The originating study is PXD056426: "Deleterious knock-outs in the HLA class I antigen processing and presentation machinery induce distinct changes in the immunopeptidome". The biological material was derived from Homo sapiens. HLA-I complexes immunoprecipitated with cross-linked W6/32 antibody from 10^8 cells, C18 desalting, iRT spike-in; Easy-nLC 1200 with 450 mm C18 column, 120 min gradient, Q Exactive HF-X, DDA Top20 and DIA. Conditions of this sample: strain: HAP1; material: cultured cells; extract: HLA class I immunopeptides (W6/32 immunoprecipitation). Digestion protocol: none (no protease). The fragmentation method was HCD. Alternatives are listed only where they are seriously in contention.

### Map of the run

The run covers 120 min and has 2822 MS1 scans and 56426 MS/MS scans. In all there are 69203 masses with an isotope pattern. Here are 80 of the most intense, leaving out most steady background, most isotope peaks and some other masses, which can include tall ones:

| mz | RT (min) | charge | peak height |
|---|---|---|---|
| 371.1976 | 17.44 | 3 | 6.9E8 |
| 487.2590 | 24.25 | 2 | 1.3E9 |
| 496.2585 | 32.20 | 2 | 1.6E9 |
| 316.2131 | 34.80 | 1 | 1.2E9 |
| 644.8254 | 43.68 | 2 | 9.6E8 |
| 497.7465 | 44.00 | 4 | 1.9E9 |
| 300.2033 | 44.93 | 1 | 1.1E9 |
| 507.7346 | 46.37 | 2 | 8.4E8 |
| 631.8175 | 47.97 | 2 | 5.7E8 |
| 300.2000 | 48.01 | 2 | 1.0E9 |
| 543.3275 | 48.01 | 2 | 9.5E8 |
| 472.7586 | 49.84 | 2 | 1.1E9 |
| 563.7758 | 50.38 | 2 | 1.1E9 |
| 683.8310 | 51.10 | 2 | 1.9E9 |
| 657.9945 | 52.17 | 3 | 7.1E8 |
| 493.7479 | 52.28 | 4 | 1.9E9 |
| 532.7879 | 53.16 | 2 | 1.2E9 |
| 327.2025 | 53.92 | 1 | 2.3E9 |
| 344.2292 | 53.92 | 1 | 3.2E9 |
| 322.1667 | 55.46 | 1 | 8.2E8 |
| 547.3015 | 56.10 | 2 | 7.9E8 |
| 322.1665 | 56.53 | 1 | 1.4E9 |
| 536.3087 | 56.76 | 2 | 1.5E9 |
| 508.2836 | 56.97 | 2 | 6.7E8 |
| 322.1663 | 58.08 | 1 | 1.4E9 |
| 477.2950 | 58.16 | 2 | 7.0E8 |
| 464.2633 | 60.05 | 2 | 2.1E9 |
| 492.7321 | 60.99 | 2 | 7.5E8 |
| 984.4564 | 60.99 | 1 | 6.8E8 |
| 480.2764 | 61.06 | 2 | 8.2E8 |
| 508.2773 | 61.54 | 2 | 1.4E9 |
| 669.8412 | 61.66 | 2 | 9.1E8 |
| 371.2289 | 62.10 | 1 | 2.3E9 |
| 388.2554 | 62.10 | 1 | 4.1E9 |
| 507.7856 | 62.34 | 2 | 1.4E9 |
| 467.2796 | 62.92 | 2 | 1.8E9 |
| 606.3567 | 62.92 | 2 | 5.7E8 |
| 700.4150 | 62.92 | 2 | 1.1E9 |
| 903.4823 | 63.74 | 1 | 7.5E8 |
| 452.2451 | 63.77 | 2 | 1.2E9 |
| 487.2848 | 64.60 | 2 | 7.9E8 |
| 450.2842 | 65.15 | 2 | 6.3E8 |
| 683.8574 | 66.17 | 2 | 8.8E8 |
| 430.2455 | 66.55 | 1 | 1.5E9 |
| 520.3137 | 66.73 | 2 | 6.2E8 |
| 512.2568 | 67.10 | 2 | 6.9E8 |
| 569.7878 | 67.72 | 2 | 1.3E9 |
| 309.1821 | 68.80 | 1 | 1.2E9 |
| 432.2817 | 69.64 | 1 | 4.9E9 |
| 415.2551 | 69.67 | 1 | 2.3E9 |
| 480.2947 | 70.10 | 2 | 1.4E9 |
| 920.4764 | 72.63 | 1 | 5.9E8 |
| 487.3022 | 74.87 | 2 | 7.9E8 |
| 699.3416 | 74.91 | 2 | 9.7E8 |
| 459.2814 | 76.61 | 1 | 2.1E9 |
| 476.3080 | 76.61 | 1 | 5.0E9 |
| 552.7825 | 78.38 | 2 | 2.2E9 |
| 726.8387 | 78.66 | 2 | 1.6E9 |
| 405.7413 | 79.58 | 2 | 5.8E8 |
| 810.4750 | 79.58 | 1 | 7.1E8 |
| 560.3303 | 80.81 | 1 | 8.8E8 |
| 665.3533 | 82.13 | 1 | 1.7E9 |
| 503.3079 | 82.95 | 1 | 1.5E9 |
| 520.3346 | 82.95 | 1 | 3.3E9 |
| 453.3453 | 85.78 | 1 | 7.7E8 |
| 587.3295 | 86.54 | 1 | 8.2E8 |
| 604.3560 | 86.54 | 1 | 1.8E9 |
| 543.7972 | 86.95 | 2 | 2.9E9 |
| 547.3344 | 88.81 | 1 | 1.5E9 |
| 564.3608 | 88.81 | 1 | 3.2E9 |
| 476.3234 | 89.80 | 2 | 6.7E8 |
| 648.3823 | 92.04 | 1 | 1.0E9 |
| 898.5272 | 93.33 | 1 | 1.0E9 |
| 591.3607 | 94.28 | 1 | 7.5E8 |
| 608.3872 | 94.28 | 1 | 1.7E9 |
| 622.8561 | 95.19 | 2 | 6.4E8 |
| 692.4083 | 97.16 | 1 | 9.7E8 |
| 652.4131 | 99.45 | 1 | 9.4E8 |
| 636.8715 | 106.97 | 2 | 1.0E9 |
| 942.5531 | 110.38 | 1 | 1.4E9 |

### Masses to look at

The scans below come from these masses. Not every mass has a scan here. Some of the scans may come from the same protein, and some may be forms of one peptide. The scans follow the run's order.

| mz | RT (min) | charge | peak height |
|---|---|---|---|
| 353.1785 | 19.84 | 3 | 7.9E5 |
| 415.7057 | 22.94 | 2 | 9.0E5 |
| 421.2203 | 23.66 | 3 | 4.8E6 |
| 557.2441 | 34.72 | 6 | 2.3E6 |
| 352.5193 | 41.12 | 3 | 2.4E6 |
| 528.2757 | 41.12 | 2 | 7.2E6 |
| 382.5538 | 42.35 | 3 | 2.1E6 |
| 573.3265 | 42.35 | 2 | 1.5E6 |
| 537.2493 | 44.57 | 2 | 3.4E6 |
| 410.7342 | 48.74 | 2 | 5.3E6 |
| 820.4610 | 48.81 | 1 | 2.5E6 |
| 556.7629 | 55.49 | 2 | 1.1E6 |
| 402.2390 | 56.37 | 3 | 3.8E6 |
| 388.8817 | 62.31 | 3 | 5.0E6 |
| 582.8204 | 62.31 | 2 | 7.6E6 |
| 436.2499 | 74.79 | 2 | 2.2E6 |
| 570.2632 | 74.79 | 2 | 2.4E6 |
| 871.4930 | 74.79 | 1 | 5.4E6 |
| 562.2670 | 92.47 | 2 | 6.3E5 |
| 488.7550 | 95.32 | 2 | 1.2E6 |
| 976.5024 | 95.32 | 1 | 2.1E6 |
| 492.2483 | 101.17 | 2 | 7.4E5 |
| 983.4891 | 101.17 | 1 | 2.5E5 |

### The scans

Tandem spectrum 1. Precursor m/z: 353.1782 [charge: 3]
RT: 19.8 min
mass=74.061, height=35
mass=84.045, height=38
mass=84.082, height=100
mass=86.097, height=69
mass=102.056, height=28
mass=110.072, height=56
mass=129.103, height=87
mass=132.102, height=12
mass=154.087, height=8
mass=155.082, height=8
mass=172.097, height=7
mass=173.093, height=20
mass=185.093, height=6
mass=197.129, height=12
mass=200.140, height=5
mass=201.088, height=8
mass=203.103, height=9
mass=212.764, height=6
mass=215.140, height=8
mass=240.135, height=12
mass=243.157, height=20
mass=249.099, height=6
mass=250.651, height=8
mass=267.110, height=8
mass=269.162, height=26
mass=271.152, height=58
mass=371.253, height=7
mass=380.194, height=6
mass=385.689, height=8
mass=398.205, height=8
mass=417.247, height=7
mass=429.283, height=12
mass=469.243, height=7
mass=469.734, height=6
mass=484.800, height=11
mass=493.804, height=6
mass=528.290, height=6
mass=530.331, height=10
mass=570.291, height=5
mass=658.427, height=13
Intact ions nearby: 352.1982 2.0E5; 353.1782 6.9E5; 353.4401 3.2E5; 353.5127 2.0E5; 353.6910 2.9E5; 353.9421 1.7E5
Proposed peptide: TEKETAEHL (0.99)
Peak annotations: imm. K-17 at 84.082 | imm. L/I at 86.097 | imm. H at 110.072 | imm. E-18 at 84.045 | a1 at 74.061 | imm. E at 102.056 | y2 at 269.162 | y1 at 132.102 | a2 at 203.103 | y3 at 398.205 | y4 at 469.243 | y3-18 at 380.194 | y8-18^2 at 469.734 | y5 at 570.291

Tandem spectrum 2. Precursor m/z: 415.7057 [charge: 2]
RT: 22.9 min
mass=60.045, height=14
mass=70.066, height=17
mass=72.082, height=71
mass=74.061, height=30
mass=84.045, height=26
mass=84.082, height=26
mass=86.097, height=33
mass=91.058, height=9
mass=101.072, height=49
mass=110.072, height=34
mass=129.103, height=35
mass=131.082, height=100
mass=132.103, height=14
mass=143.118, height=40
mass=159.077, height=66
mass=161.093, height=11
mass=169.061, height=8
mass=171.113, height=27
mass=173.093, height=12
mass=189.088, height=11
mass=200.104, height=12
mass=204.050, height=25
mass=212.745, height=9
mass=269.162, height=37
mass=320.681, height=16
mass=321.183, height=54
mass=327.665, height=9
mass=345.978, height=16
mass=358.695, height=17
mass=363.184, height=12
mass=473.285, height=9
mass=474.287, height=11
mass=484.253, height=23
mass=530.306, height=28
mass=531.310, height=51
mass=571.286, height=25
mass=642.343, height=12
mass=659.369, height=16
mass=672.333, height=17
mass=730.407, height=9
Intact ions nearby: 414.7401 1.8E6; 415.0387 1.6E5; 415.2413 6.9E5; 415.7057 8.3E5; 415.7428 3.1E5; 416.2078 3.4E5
Proposed peptide: SATSGSAHL (0.99)
Peak annotations: a2 at 131.082 | b2 at 159.077 | y2 at 269.162 | imm. H at 110.072 | imm. L/I at 86.097 | imm. T at 74.061 | y6 at 571.286 | y5 at 484.253 | y7 at 672.333 | a1 at 60.045 | y1 at 132.103 | y8-18^2 at 363.184 | y7-18^2 at 327.665

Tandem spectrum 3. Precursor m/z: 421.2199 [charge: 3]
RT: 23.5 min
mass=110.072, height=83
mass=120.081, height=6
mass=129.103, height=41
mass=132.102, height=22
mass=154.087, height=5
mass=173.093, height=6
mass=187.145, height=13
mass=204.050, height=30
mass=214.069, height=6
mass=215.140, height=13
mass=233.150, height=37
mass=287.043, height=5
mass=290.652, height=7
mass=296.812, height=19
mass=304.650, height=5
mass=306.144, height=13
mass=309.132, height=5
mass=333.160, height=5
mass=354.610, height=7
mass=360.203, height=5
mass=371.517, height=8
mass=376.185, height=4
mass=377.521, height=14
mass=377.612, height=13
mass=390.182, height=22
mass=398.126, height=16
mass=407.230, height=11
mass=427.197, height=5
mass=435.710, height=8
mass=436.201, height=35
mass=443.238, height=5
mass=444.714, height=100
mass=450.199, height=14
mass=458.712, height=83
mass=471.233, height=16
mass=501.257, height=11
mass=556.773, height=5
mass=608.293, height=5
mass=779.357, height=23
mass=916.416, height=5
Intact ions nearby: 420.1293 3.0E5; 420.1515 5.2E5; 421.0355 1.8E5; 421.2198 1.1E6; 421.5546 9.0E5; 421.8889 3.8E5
Proposed peptide: REGQHGNHITL (0.99)
Peak annotations: b8^2 at 458.712 | imm. H at 110.072 | y2 at 233.150 | b7 at 779.357 | b7^2 at 390.182 | y1 at 132.102 | b4 at 471.233 | b8-17^2 at 450.199 | y2-18 at 215.140 | b5 at 608.293 | int HGN at 309.132 | a4 at 443.238 | b8 at 916.416 | b5^2 at 304.650 | b10-18^2 at 556.773 | b6^2 at 333.160

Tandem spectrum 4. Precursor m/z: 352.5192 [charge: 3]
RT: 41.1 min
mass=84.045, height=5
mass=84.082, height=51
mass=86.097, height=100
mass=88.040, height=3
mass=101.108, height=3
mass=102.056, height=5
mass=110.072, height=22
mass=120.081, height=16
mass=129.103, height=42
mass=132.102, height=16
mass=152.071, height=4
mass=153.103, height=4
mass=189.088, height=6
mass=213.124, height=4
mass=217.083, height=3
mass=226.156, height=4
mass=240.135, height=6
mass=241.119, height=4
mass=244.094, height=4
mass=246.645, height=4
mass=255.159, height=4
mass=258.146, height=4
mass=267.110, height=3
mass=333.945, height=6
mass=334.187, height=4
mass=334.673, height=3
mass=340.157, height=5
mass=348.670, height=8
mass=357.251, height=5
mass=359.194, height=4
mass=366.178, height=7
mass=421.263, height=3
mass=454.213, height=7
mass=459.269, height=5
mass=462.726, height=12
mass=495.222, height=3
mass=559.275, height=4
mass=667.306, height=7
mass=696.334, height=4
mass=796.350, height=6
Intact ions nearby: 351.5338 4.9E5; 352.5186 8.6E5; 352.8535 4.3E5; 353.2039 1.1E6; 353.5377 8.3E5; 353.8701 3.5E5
Proposed peptide: KETAEHLDL (0.99)
Peak annotations: imm. L/I at 86.097 | imm. K-17 at 84.082 | imm. H at 110.072 | y1 at 132.102 | b8^2 at 462.726 | b6^2 at 348.670 | b8-17^2 at 454.213 | int HLD at 366.178 | b2-18 at 240.135 | b6-17^2 at 340.157 | imm. E-18 at 84.045 | imm. E at 102.056 | b6 at 696.334 | b2 at 258.146 | b5 at 559.275 | b3 at 359.194 | b2-17 at 241.119 | int EH at 267.110 | a1 at 101.108 | int EHLD at 495.222 | imm. D at 88.040

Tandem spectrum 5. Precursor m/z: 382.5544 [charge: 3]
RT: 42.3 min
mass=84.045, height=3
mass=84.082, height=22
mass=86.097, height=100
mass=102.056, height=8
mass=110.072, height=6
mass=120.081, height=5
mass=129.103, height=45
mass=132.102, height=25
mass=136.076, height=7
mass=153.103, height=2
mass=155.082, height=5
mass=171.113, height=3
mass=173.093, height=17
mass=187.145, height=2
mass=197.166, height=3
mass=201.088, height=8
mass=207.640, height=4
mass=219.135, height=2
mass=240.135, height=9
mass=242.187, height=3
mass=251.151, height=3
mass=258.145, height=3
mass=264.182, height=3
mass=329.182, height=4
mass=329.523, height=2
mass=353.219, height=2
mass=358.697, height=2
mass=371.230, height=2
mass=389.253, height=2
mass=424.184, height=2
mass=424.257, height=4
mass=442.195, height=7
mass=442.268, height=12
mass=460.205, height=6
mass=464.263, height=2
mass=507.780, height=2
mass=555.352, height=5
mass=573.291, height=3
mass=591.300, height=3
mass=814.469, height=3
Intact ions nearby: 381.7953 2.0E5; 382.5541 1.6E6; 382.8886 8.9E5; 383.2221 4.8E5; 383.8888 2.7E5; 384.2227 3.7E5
Proposed peptide: AEKIIKEDSL (0.99)
Peak annotations: imm. L/I at 86.097 | y1 at 132.102 | imm. K-17 at 84.082 | a2 at 173.093 | b4 at 442.268 | int EK-18 at 240.135 | b2 at 201.088 | imm. E at 102.056 | int KEDS at 460.205 | b5 at 555.352 | b3 at 329.182 | b4-18 at 424.257 | y5 at 591.300 | imm. E-18 at 84.045 | y5-18 at 573.291 | int EK at 258.145 | int KI at 242.187 | y2 at 219.135 | int EKI at 371.230 | b8^2 at 464.263 | int EKI-18 at 353.219 | b9^2 at 507.780

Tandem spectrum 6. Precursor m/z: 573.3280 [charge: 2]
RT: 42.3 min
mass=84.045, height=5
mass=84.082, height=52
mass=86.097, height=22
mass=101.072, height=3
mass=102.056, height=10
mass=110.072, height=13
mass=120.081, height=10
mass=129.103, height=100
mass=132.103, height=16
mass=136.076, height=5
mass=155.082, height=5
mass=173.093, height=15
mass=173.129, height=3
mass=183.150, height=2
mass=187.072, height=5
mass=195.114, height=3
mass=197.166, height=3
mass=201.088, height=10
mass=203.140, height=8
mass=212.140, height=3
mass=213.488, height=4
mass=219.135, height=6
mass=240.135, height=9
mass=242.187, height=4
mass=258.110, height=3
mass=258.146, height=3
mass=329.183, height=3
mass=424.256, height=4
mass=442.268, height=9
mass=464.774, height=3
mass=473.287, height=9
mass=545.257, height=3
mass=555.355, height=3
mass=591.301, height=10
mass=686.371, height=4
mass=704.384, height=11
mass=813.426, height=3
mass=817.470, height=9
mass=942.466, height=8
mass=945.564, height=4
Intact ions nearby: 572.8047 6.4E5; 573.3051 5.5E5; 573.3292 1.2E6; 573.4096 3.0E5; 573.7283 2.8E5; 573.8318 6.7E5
The same neutral mass as scan 5, in a different charge state and at about the same time. Recurring here: that scan's b2, b3, b4, b5, y1, y2 and y5.
Proposed peptide: AEKIIKEDSL (0.99)
Peak annotations: imm. K-17 at 84.082 | imm. L/I at 86.097 | y1 at 132.103 | a2 at 173.093 | y6 at 704.384 | imm. E at 102.056 | y5 at 591.301 | b2 at 201.088 | b4 at 442.268 | y8^2 at 473.287 | y7 at 817.470 | y2 at 219.135 | imm. E-18 at 84.045 | y6-18 at 686.371 | y8 at 945.564 | b4-18 at 424.256 | b3 at 329.183 | b5 at 555.355 | y8-17^2 at 464.774

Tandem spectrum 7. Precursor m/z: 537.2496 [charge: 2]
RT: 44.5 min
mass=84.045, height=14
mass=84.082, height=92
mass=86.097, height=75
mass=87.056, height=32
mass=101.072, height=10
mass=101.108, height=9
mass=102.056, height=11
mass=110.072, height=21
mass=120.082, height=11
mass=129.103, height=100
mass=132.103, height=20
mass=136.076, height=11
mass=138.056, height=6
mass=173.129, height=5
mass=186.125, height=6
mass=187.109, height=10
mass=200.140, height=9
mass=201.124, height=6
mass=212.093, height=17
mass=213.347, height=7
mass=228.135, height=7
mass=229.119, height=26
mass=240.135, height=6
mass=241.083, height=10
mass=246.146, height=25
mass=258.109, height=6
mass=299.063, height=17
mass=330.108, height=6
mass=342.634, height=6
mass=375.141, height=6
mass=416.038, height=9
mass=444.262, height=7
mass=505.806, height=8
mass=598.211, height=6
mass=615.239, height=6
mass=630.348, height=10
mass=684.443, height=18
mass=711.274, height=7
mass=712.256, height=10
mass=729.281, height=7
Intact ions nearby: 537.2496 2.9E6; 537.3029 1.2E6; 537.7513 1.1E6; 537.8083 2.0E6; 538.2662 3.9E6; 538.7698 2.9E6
Proposed peptide: QEENNNVNL (0.99)
Peak annotations: imm. L/I at 86.097 | imm. N at 87.056 | y2-17 at 229.119 | y2 at 246.146 | y1 at 132.103 | imm. E-18 at 84.045 | imm. E at 102.056 | a1 at 101.072 | b6-17 at 712.256 | b2-17 at 241.083 | y2-18 at 228.135 | b6 at 729.281 | b6-18 at 711.274 | b5-17 at 598.211 | b5 at 615.239 | b2 at 258.109

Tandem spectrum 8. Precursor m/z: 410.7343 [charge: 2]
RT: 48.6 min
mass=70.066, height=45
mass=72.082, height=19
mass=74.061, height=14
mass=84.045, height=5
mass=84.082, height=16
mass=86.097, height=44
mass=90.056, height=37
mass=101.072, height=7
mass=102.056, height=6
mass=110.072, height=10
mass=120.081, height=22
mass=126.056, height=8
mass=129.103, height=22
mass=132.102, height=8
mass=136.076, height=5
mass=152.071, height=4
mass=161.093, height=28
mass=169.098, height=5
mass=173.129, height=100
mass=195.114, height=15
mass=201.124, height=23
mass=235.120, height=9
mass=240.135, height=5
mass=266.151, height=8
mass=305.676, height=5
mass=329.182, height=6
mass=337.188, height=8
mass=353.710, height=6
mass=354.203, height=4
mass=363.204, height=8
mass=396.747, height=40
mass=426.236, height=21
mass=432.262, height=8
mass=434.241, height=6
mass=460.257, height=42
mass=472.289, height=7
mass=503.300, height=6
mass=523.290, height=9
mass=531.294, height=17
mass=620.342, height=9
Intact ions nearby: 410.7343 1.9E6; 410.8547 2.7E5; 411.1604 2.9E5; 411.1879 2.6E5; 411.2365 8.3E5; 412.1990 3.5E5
Proposed peptide: TVPPPPAAA (0.99)
Peak annotations: a2 at 173.129 | imm. P at 70.066 | int PPPPA at 460.257 | y1 at 90.056 | y2 at 161.093 | b2 at 201.124 | y5 at 426.236 | imm. V at 72.082 | int PPPPAA at 531.294 | int PP at 195.114 | a1 at 74.061 | y6 at 523.290 | y7 at 620.342 | int PPA at 266.151 | int PPAA at 337.188 | int PPPA at 363.204 | int PPPAA at 434.241 | y4 at 329.182 | int PAA at 240.135 | int PA at 169.098

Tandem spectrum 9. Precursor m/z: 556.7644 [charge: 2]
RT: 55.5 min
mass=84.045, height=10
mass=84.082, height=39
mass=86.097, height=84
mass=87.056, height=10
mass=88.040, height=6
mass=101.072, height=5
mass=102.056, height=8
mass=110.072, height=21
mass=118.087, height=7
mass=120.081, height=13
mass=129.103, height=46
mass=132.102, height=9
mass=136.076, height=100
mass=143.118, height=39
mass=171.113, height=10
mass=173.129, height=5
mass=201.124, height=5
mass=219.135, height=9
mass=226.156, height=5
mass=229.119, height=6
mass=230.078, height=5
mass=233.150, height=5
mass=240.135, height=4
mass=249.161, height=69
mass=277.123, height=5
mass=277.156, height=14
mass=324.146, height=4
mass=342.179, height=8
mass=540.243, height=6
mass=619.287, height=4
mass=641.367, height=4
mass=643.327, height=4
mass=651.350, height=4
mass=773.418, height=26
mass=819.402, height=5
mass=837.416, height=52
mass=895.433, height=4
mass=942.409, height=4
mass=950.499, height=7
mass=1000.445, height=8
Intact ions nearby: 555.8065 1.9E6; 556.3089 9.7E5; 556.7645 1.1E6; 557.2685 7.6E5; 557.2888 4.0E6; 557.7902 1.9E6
Proposed peptide: GLNDGQWHSV (0.80)
Peak annotations: imm. L/I at 86.097 | a2 at 143.118 | imm. H at 110.072 | b2 at 171.113 | imm. N at 87.056 | imm. Q-17 at 84.045 | y3 at 342.179 | y1 at 118.087 | imm. D at 88.040 | imm. Q at 101.072 | y8 at 942.409

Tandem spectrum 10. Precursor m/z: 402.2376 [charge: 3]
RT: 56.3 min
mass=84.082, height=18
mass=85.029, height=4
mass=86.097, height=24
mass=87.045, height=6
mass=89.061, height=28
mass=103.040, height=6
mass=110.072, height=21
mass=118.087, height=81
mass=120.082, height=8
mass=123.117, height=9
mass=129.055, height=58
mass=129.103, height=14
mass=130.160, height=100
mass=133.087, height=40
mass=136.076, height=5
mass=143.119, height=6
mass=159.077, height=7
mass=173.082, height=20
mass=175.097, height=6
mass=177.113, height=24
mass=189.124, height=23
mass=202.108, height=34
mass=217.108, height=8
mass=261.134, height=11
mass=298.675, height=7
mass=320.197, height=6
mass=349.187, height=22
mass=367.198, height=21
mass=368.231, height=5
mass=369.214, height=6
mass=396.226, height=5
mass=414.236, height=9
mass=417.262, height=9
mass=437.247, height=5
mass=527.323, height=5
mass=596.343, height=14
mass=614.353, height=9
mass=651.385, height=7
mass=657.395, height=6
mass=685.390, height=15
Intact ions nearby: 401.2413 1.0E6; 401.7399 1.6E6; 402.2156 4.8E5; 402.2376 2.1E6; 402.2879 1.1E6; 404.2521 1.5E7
Proposed peptide: RLFHYRITV (0.98)
Peak annotations: y1 at 118.087 | imm. L/I at 86.097 | imm. H at 110.072 | b3 at 417.262 | imm. F at 120.082 | y5 at 651.385 | imm. Y at 136.076 | p-18^3 at 396.226 | b6^2 at 437.247

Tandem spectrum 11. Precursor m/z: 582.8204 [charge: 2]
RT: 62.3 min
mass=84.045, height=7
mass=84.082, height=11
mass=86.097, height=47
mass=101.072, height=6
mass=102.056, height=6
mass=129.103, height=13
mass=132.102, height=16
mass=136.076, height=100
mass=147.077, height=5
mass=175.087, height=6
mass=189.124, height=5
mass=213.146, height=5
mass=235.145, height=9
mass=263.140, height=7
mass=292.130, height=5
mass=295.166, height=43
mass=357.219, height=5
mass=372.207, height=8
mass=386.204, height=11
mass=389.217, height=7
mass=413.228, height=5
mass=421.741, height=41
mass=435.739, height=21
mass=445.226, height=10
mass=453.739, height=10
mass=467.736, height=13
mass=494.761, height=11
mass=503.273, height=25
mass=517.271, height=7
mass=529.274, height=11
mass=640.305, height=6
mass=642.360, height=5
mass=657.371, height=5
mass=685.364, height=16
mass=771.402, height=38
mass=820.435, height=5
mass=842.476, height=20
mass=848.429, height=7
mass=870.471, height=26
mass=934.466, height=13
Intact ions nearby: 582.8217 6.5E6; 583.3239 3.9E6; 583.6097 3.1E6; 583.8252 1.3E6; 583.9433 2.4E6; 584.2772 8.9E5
Proposed peptide: REKDLEVYL (0.99)
Peak annotations: imm. Y at 136.076 | imm. L/I at 86.097 | y2 at 295.166 | b6 at 771.402 | b7 at 870.471 | b7^2 at 435.739 | a7 at 842.476 | y1 at 132.102 | imm. K-17 at 84.082 | b6^2 at 386.204 | b4 at 529.274 | int VY-28 at 235.145 | int VY at 263.140 | b8^2 at 517.271 | imm. E-18 at 84.045 | imm. E at 102.056 | b5 at 642.360

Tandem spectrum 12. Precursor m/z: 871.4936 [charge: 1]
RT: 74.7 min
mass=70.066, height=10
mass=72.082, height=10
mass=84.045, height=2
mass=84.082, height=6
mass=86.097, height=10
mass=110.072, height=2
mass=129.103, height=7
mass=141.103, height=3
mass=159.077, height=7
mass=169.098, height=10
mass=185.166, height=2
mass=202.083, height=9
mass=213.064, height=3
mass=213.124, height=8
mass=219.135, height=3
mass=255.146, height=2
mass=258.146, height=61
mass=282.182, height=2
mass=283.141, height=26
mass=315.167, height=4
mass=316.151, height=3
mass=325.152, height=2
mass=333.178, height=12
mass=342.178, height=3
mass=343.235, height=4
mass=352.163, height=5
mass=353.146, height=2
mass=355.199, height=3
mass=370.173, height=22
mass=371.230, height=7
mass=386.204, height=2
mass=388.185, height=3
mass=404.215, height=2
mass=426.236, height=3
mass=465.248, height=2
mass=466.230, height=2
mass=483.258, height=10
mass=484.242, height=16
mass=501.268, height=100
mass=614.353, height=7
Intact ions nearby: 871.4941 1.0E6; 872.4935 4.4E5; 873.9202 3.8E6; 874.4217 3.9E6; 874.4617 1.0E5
Proposed peptide: SAVIPANSL (0.99)
Peak annotations: y5 at 501.268 | b3 at 258.146 | int PAN at 283.141 | int PANS at 370.173 | y5-17 at 484.242 | y3 at 333.178 | imm. L/I at 86.097 | y5-18 at 483.258 | imm. V at 72.082 | imm. P at 70.066 | int PA at 169.098 | int NS at 202.083 | y6 at 614.353 | b2 at 159.077 | b4 at 371.230 | a4 at 343.235 | y3-18 at 315.167 | y2 at 219.135 | int PA-28 at 141.103 | y4 at 404.215 | y4-18 at 386.204 | int IPA at 282.182

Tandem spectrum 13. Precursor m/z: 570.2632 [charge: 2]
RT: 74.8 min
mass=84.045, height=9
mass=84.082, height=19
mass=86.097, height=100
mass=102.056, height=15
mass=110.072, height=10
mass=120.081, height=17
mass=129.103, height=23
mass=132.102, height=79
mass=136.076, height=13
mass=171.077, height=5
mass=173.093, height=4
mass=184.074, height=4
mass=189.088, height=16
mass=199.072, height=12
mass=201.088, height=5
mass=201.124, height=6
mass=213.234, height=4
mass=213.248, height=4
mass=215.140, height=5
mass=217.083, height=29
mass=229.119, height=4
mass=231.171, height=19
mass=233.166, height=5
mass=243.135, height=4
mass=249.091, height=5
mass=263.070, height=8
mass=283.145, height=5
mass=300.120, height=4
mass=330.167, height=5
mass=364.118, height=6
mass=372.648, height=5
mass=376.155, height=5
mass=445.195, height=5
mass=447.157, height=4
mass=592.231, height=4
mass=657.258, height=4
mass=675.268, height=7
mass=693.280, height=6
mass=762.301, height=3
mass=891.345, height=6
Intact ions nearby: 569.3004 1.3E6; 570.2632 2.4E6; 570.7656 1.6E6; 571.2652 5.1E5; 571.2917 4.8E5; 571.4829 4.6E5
Proposed peptide: SELDM[+15.9949]TSEVL (0.99)
Peak annotations: imm. L/I at 86.097 | y1 at 132.102 | b2 at 217.083 | y2 at 231.171 | a2 at 189.088 | imm. E at 102.056 | b2-18 at 199.072 | imm. E-18 at 84.045 | int DM[+15.9949] at 263.070 | b6-18 at 675.268 | b8-18 at 891.345 | int DM[+15.9949]T at 364.118 | b6 at 693.280 | int LD-28 at 201.124 | int LDM[+15.9949] at 376.155 | b4 at 445.195 | int M[+15.9949]T at 249.091 | int EL-28 at 215.140 | b3 at 330.167 | int EL at 243.135 | int LD at 229.119 | b5 at 592.231 | b7-18 at 762.301

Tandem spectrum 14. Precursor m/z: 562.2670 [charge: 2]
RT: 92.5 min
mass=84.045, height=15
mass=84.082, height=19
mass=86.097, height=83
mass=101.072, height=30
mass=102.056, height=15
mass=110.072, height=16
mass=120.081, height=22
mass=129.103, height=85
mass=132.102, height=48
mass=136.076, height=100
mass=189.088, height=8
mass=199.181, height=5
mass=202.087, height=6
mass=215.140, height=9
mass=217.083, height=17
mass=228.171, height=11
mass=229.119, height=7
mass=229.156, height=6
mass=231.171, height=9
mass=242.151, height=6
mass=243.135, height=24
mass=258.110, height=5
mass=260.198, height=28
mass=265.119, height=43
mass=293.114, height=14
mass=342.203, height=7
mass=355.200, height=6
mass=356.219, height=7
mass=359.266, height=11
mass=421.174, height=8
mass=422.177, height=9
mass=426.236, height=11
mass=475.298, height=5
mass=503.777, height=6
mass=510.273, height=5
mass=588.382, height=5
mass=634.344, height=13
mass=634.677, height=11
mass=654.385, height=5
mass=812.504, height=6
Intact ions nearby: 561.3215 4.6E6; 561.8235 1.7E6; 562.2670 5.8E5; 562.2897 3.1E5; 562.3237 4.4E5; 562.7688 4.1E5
Against scan 13, this peptide measures about 15.99 Da lighter. Recurring here: scan 13's b2, y1 and y2.
Proposed peptide: SELDMTSEVL (0.90)
Peak annotations: imm. L/I at 86.097 | y1 at 132.102 | b2 at 217.083 | imm. E-18 at 84.045 | imm. E at 102.056 | y2 at 231.171 | a2 at 189.088 | y3-18 at 342.203

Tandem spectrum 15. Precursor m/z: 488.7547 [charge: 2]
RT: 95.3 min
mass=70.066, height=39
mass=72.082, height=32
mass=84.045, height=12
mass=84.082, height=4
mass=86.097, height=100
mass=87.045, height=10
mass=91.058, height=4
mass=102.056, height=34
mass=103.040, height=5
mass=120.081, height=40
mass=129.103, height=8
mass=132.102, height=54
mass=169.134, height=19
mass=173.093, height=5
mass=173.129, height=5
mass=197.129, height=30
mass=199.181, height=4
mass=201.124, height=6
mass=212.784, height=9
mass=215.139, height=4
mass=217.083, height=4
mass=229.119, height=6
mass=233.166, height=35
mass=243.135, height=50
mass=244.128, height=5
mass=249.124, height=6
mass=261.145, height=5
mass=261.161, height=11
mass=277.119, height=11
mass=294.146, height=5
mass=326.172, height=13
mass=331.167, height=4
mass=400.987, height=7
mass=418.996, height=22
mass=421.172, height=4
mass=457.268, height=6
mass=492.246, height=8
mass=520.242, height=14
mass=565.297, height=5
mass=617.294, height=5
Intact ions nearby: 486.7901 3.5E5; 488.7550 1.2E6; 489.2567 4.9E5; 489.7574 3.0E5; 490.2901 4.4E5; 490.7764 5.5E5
Proposed peptide: FESGVPVEL (0.95)
Peak annotations: imm. L/I at 86.097 | y1 at 132.102 | y2-18 at 243.135 | imm. F at 120.081 | imm. P at 70.066 | imm. E at 102.056 | imm. V at 72.082 | int VP at 197.129 | int VP-28 at 169.134 | b5 at 520.242 | int PVE at 326.172 | imm. E-18 at 84.045 | b2 at 277.119 | a5 at 492.246 | int VE-28 at 201.124 | a2 at 249.124 | int VE at 229.119 | y4 at 457.268 | int SGV at 244.128 | b6 at 617.294 | y2 at 261.145 | int ES at 217.083 | b4 at 421.172

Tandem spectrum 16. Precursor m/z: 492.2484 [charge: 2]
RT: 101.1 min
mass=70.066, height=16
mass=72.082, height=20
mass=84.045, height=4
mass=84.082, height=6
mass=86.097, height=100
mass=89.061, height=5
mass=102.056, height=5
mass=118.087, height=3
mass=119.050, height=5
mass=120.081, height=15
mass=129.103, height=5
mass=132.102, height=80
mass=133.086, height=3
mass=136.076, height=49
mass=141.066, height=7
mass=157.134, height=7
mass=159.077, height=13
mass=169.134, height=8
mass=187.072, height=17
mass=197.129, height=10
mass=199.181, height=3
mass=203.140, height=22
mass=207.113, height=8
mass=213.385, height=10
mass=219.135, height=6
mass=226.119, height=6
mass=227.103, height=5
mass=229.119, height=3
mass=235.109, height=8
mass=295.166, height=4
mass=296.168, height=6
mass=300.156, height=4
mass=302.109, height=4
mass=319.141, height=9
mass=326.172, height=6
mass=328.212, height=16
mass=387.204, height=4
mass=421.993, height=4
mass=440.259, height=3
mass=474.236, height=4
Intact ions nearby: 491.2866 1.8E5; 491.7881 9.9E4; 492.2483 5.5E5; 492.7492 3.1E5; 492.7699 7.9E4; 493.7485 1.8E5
Proposed peptide: GELNGFYAL (0.85)
Peak annotations: imm. L/I at 86.097 | y1 at 132.102 | imm. Y at 136.076 | y2 at 203.140 | b2 at 187.072 | imm. F at 120.081 | a2 at 159.077 | int NGF at 319.141 | int YA at 235.109 | int YA-28 at 207.113 | imm. E at 102.056 | imm. E-18 at 84.045 | b3 at 300.156

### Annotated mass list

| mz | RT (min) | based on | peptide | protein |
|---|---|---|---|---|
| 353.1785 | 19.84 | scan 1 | TEKETAEHL | PPFIBP1 |
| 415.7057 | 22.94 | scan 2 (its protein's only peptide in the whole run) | SATSGSAHL | AMOTL2 (rests on one peptide) |
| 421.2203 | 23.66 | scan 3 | REGQHGNHITL | CNTNAP3B (or a close relative) |
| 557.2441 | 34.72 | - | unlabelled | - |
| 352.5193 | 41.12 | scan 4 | KETAEHLDL | PPFIBP1 |
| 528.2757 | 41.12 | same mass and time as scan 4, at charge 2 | KETAEHLDL | PPFIBP1 |
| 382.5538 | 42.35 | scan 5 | AEKIIKEDSL | SALL1 |
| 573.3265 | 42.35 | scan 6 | AEKIIKEDSL | SALL1 |
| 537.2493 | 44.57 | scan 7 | QEENNNVNL | RMI1 |
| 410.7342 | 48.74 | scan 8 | TVPPPPAAA | DHX37 |
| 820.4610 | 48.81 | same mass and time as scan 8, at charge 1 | TVPPPPAAA | DHX37 |
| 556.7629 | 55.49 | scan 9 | GLNDGQWHSV (uncertain) | CNTNAP3B (or a close relative), if the peptide is right |
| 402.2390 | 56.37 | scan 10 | RLFHYRITV | DROSHA |
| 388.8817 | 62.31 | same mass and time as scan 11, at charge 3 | REKDLEVYL | NISCH |
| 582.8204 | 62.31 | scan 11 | REKDLEVYL | NISCH |
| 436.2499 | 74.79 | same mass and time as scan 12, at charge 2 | SAVIPANSL | SALL1 |
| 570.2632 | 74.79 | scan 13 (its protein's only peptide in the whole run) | SELDM[+15.9949]TSEVL | RAD1 (rests on one peptide) |
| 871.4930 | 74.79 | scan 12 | SAVIPANSL | SALL1 |
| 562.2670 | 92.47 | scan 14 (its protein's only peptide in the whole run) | SELDMTSEVL | RAD1 (rests on one peptide) |
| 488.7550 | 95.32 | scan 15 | FESGVPVEL | FAM13A |
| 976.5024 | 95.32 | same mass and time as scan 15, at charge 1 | FESGVPVEL | FAM13A |
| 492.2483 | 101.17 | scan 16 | GELNGFYAL | RMI1 |
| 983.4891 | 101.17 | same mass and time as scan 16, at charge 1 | GELNGFYAL | RMI1 |

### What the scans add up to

- Scans 1 and 4: 2 peptides of Liprin-beta-1 (PPFIBP1, Q86W92). These scans cover residues 547-557 of its 1011 residues.
- Scans 5, 6 and 12: 2 peptides of Sal-like protein 1 (SALL1, Q9NSC2). These scans cover residues 977-986 and 1073-1081 of its 1324 residues.
- Scans 7 and 16: 2 peptides of RecQ-mediated genome instability protein 1 (RMI1, Q9H9A7). These scans cover residues 35-43 and 79-87 of its 625 residues.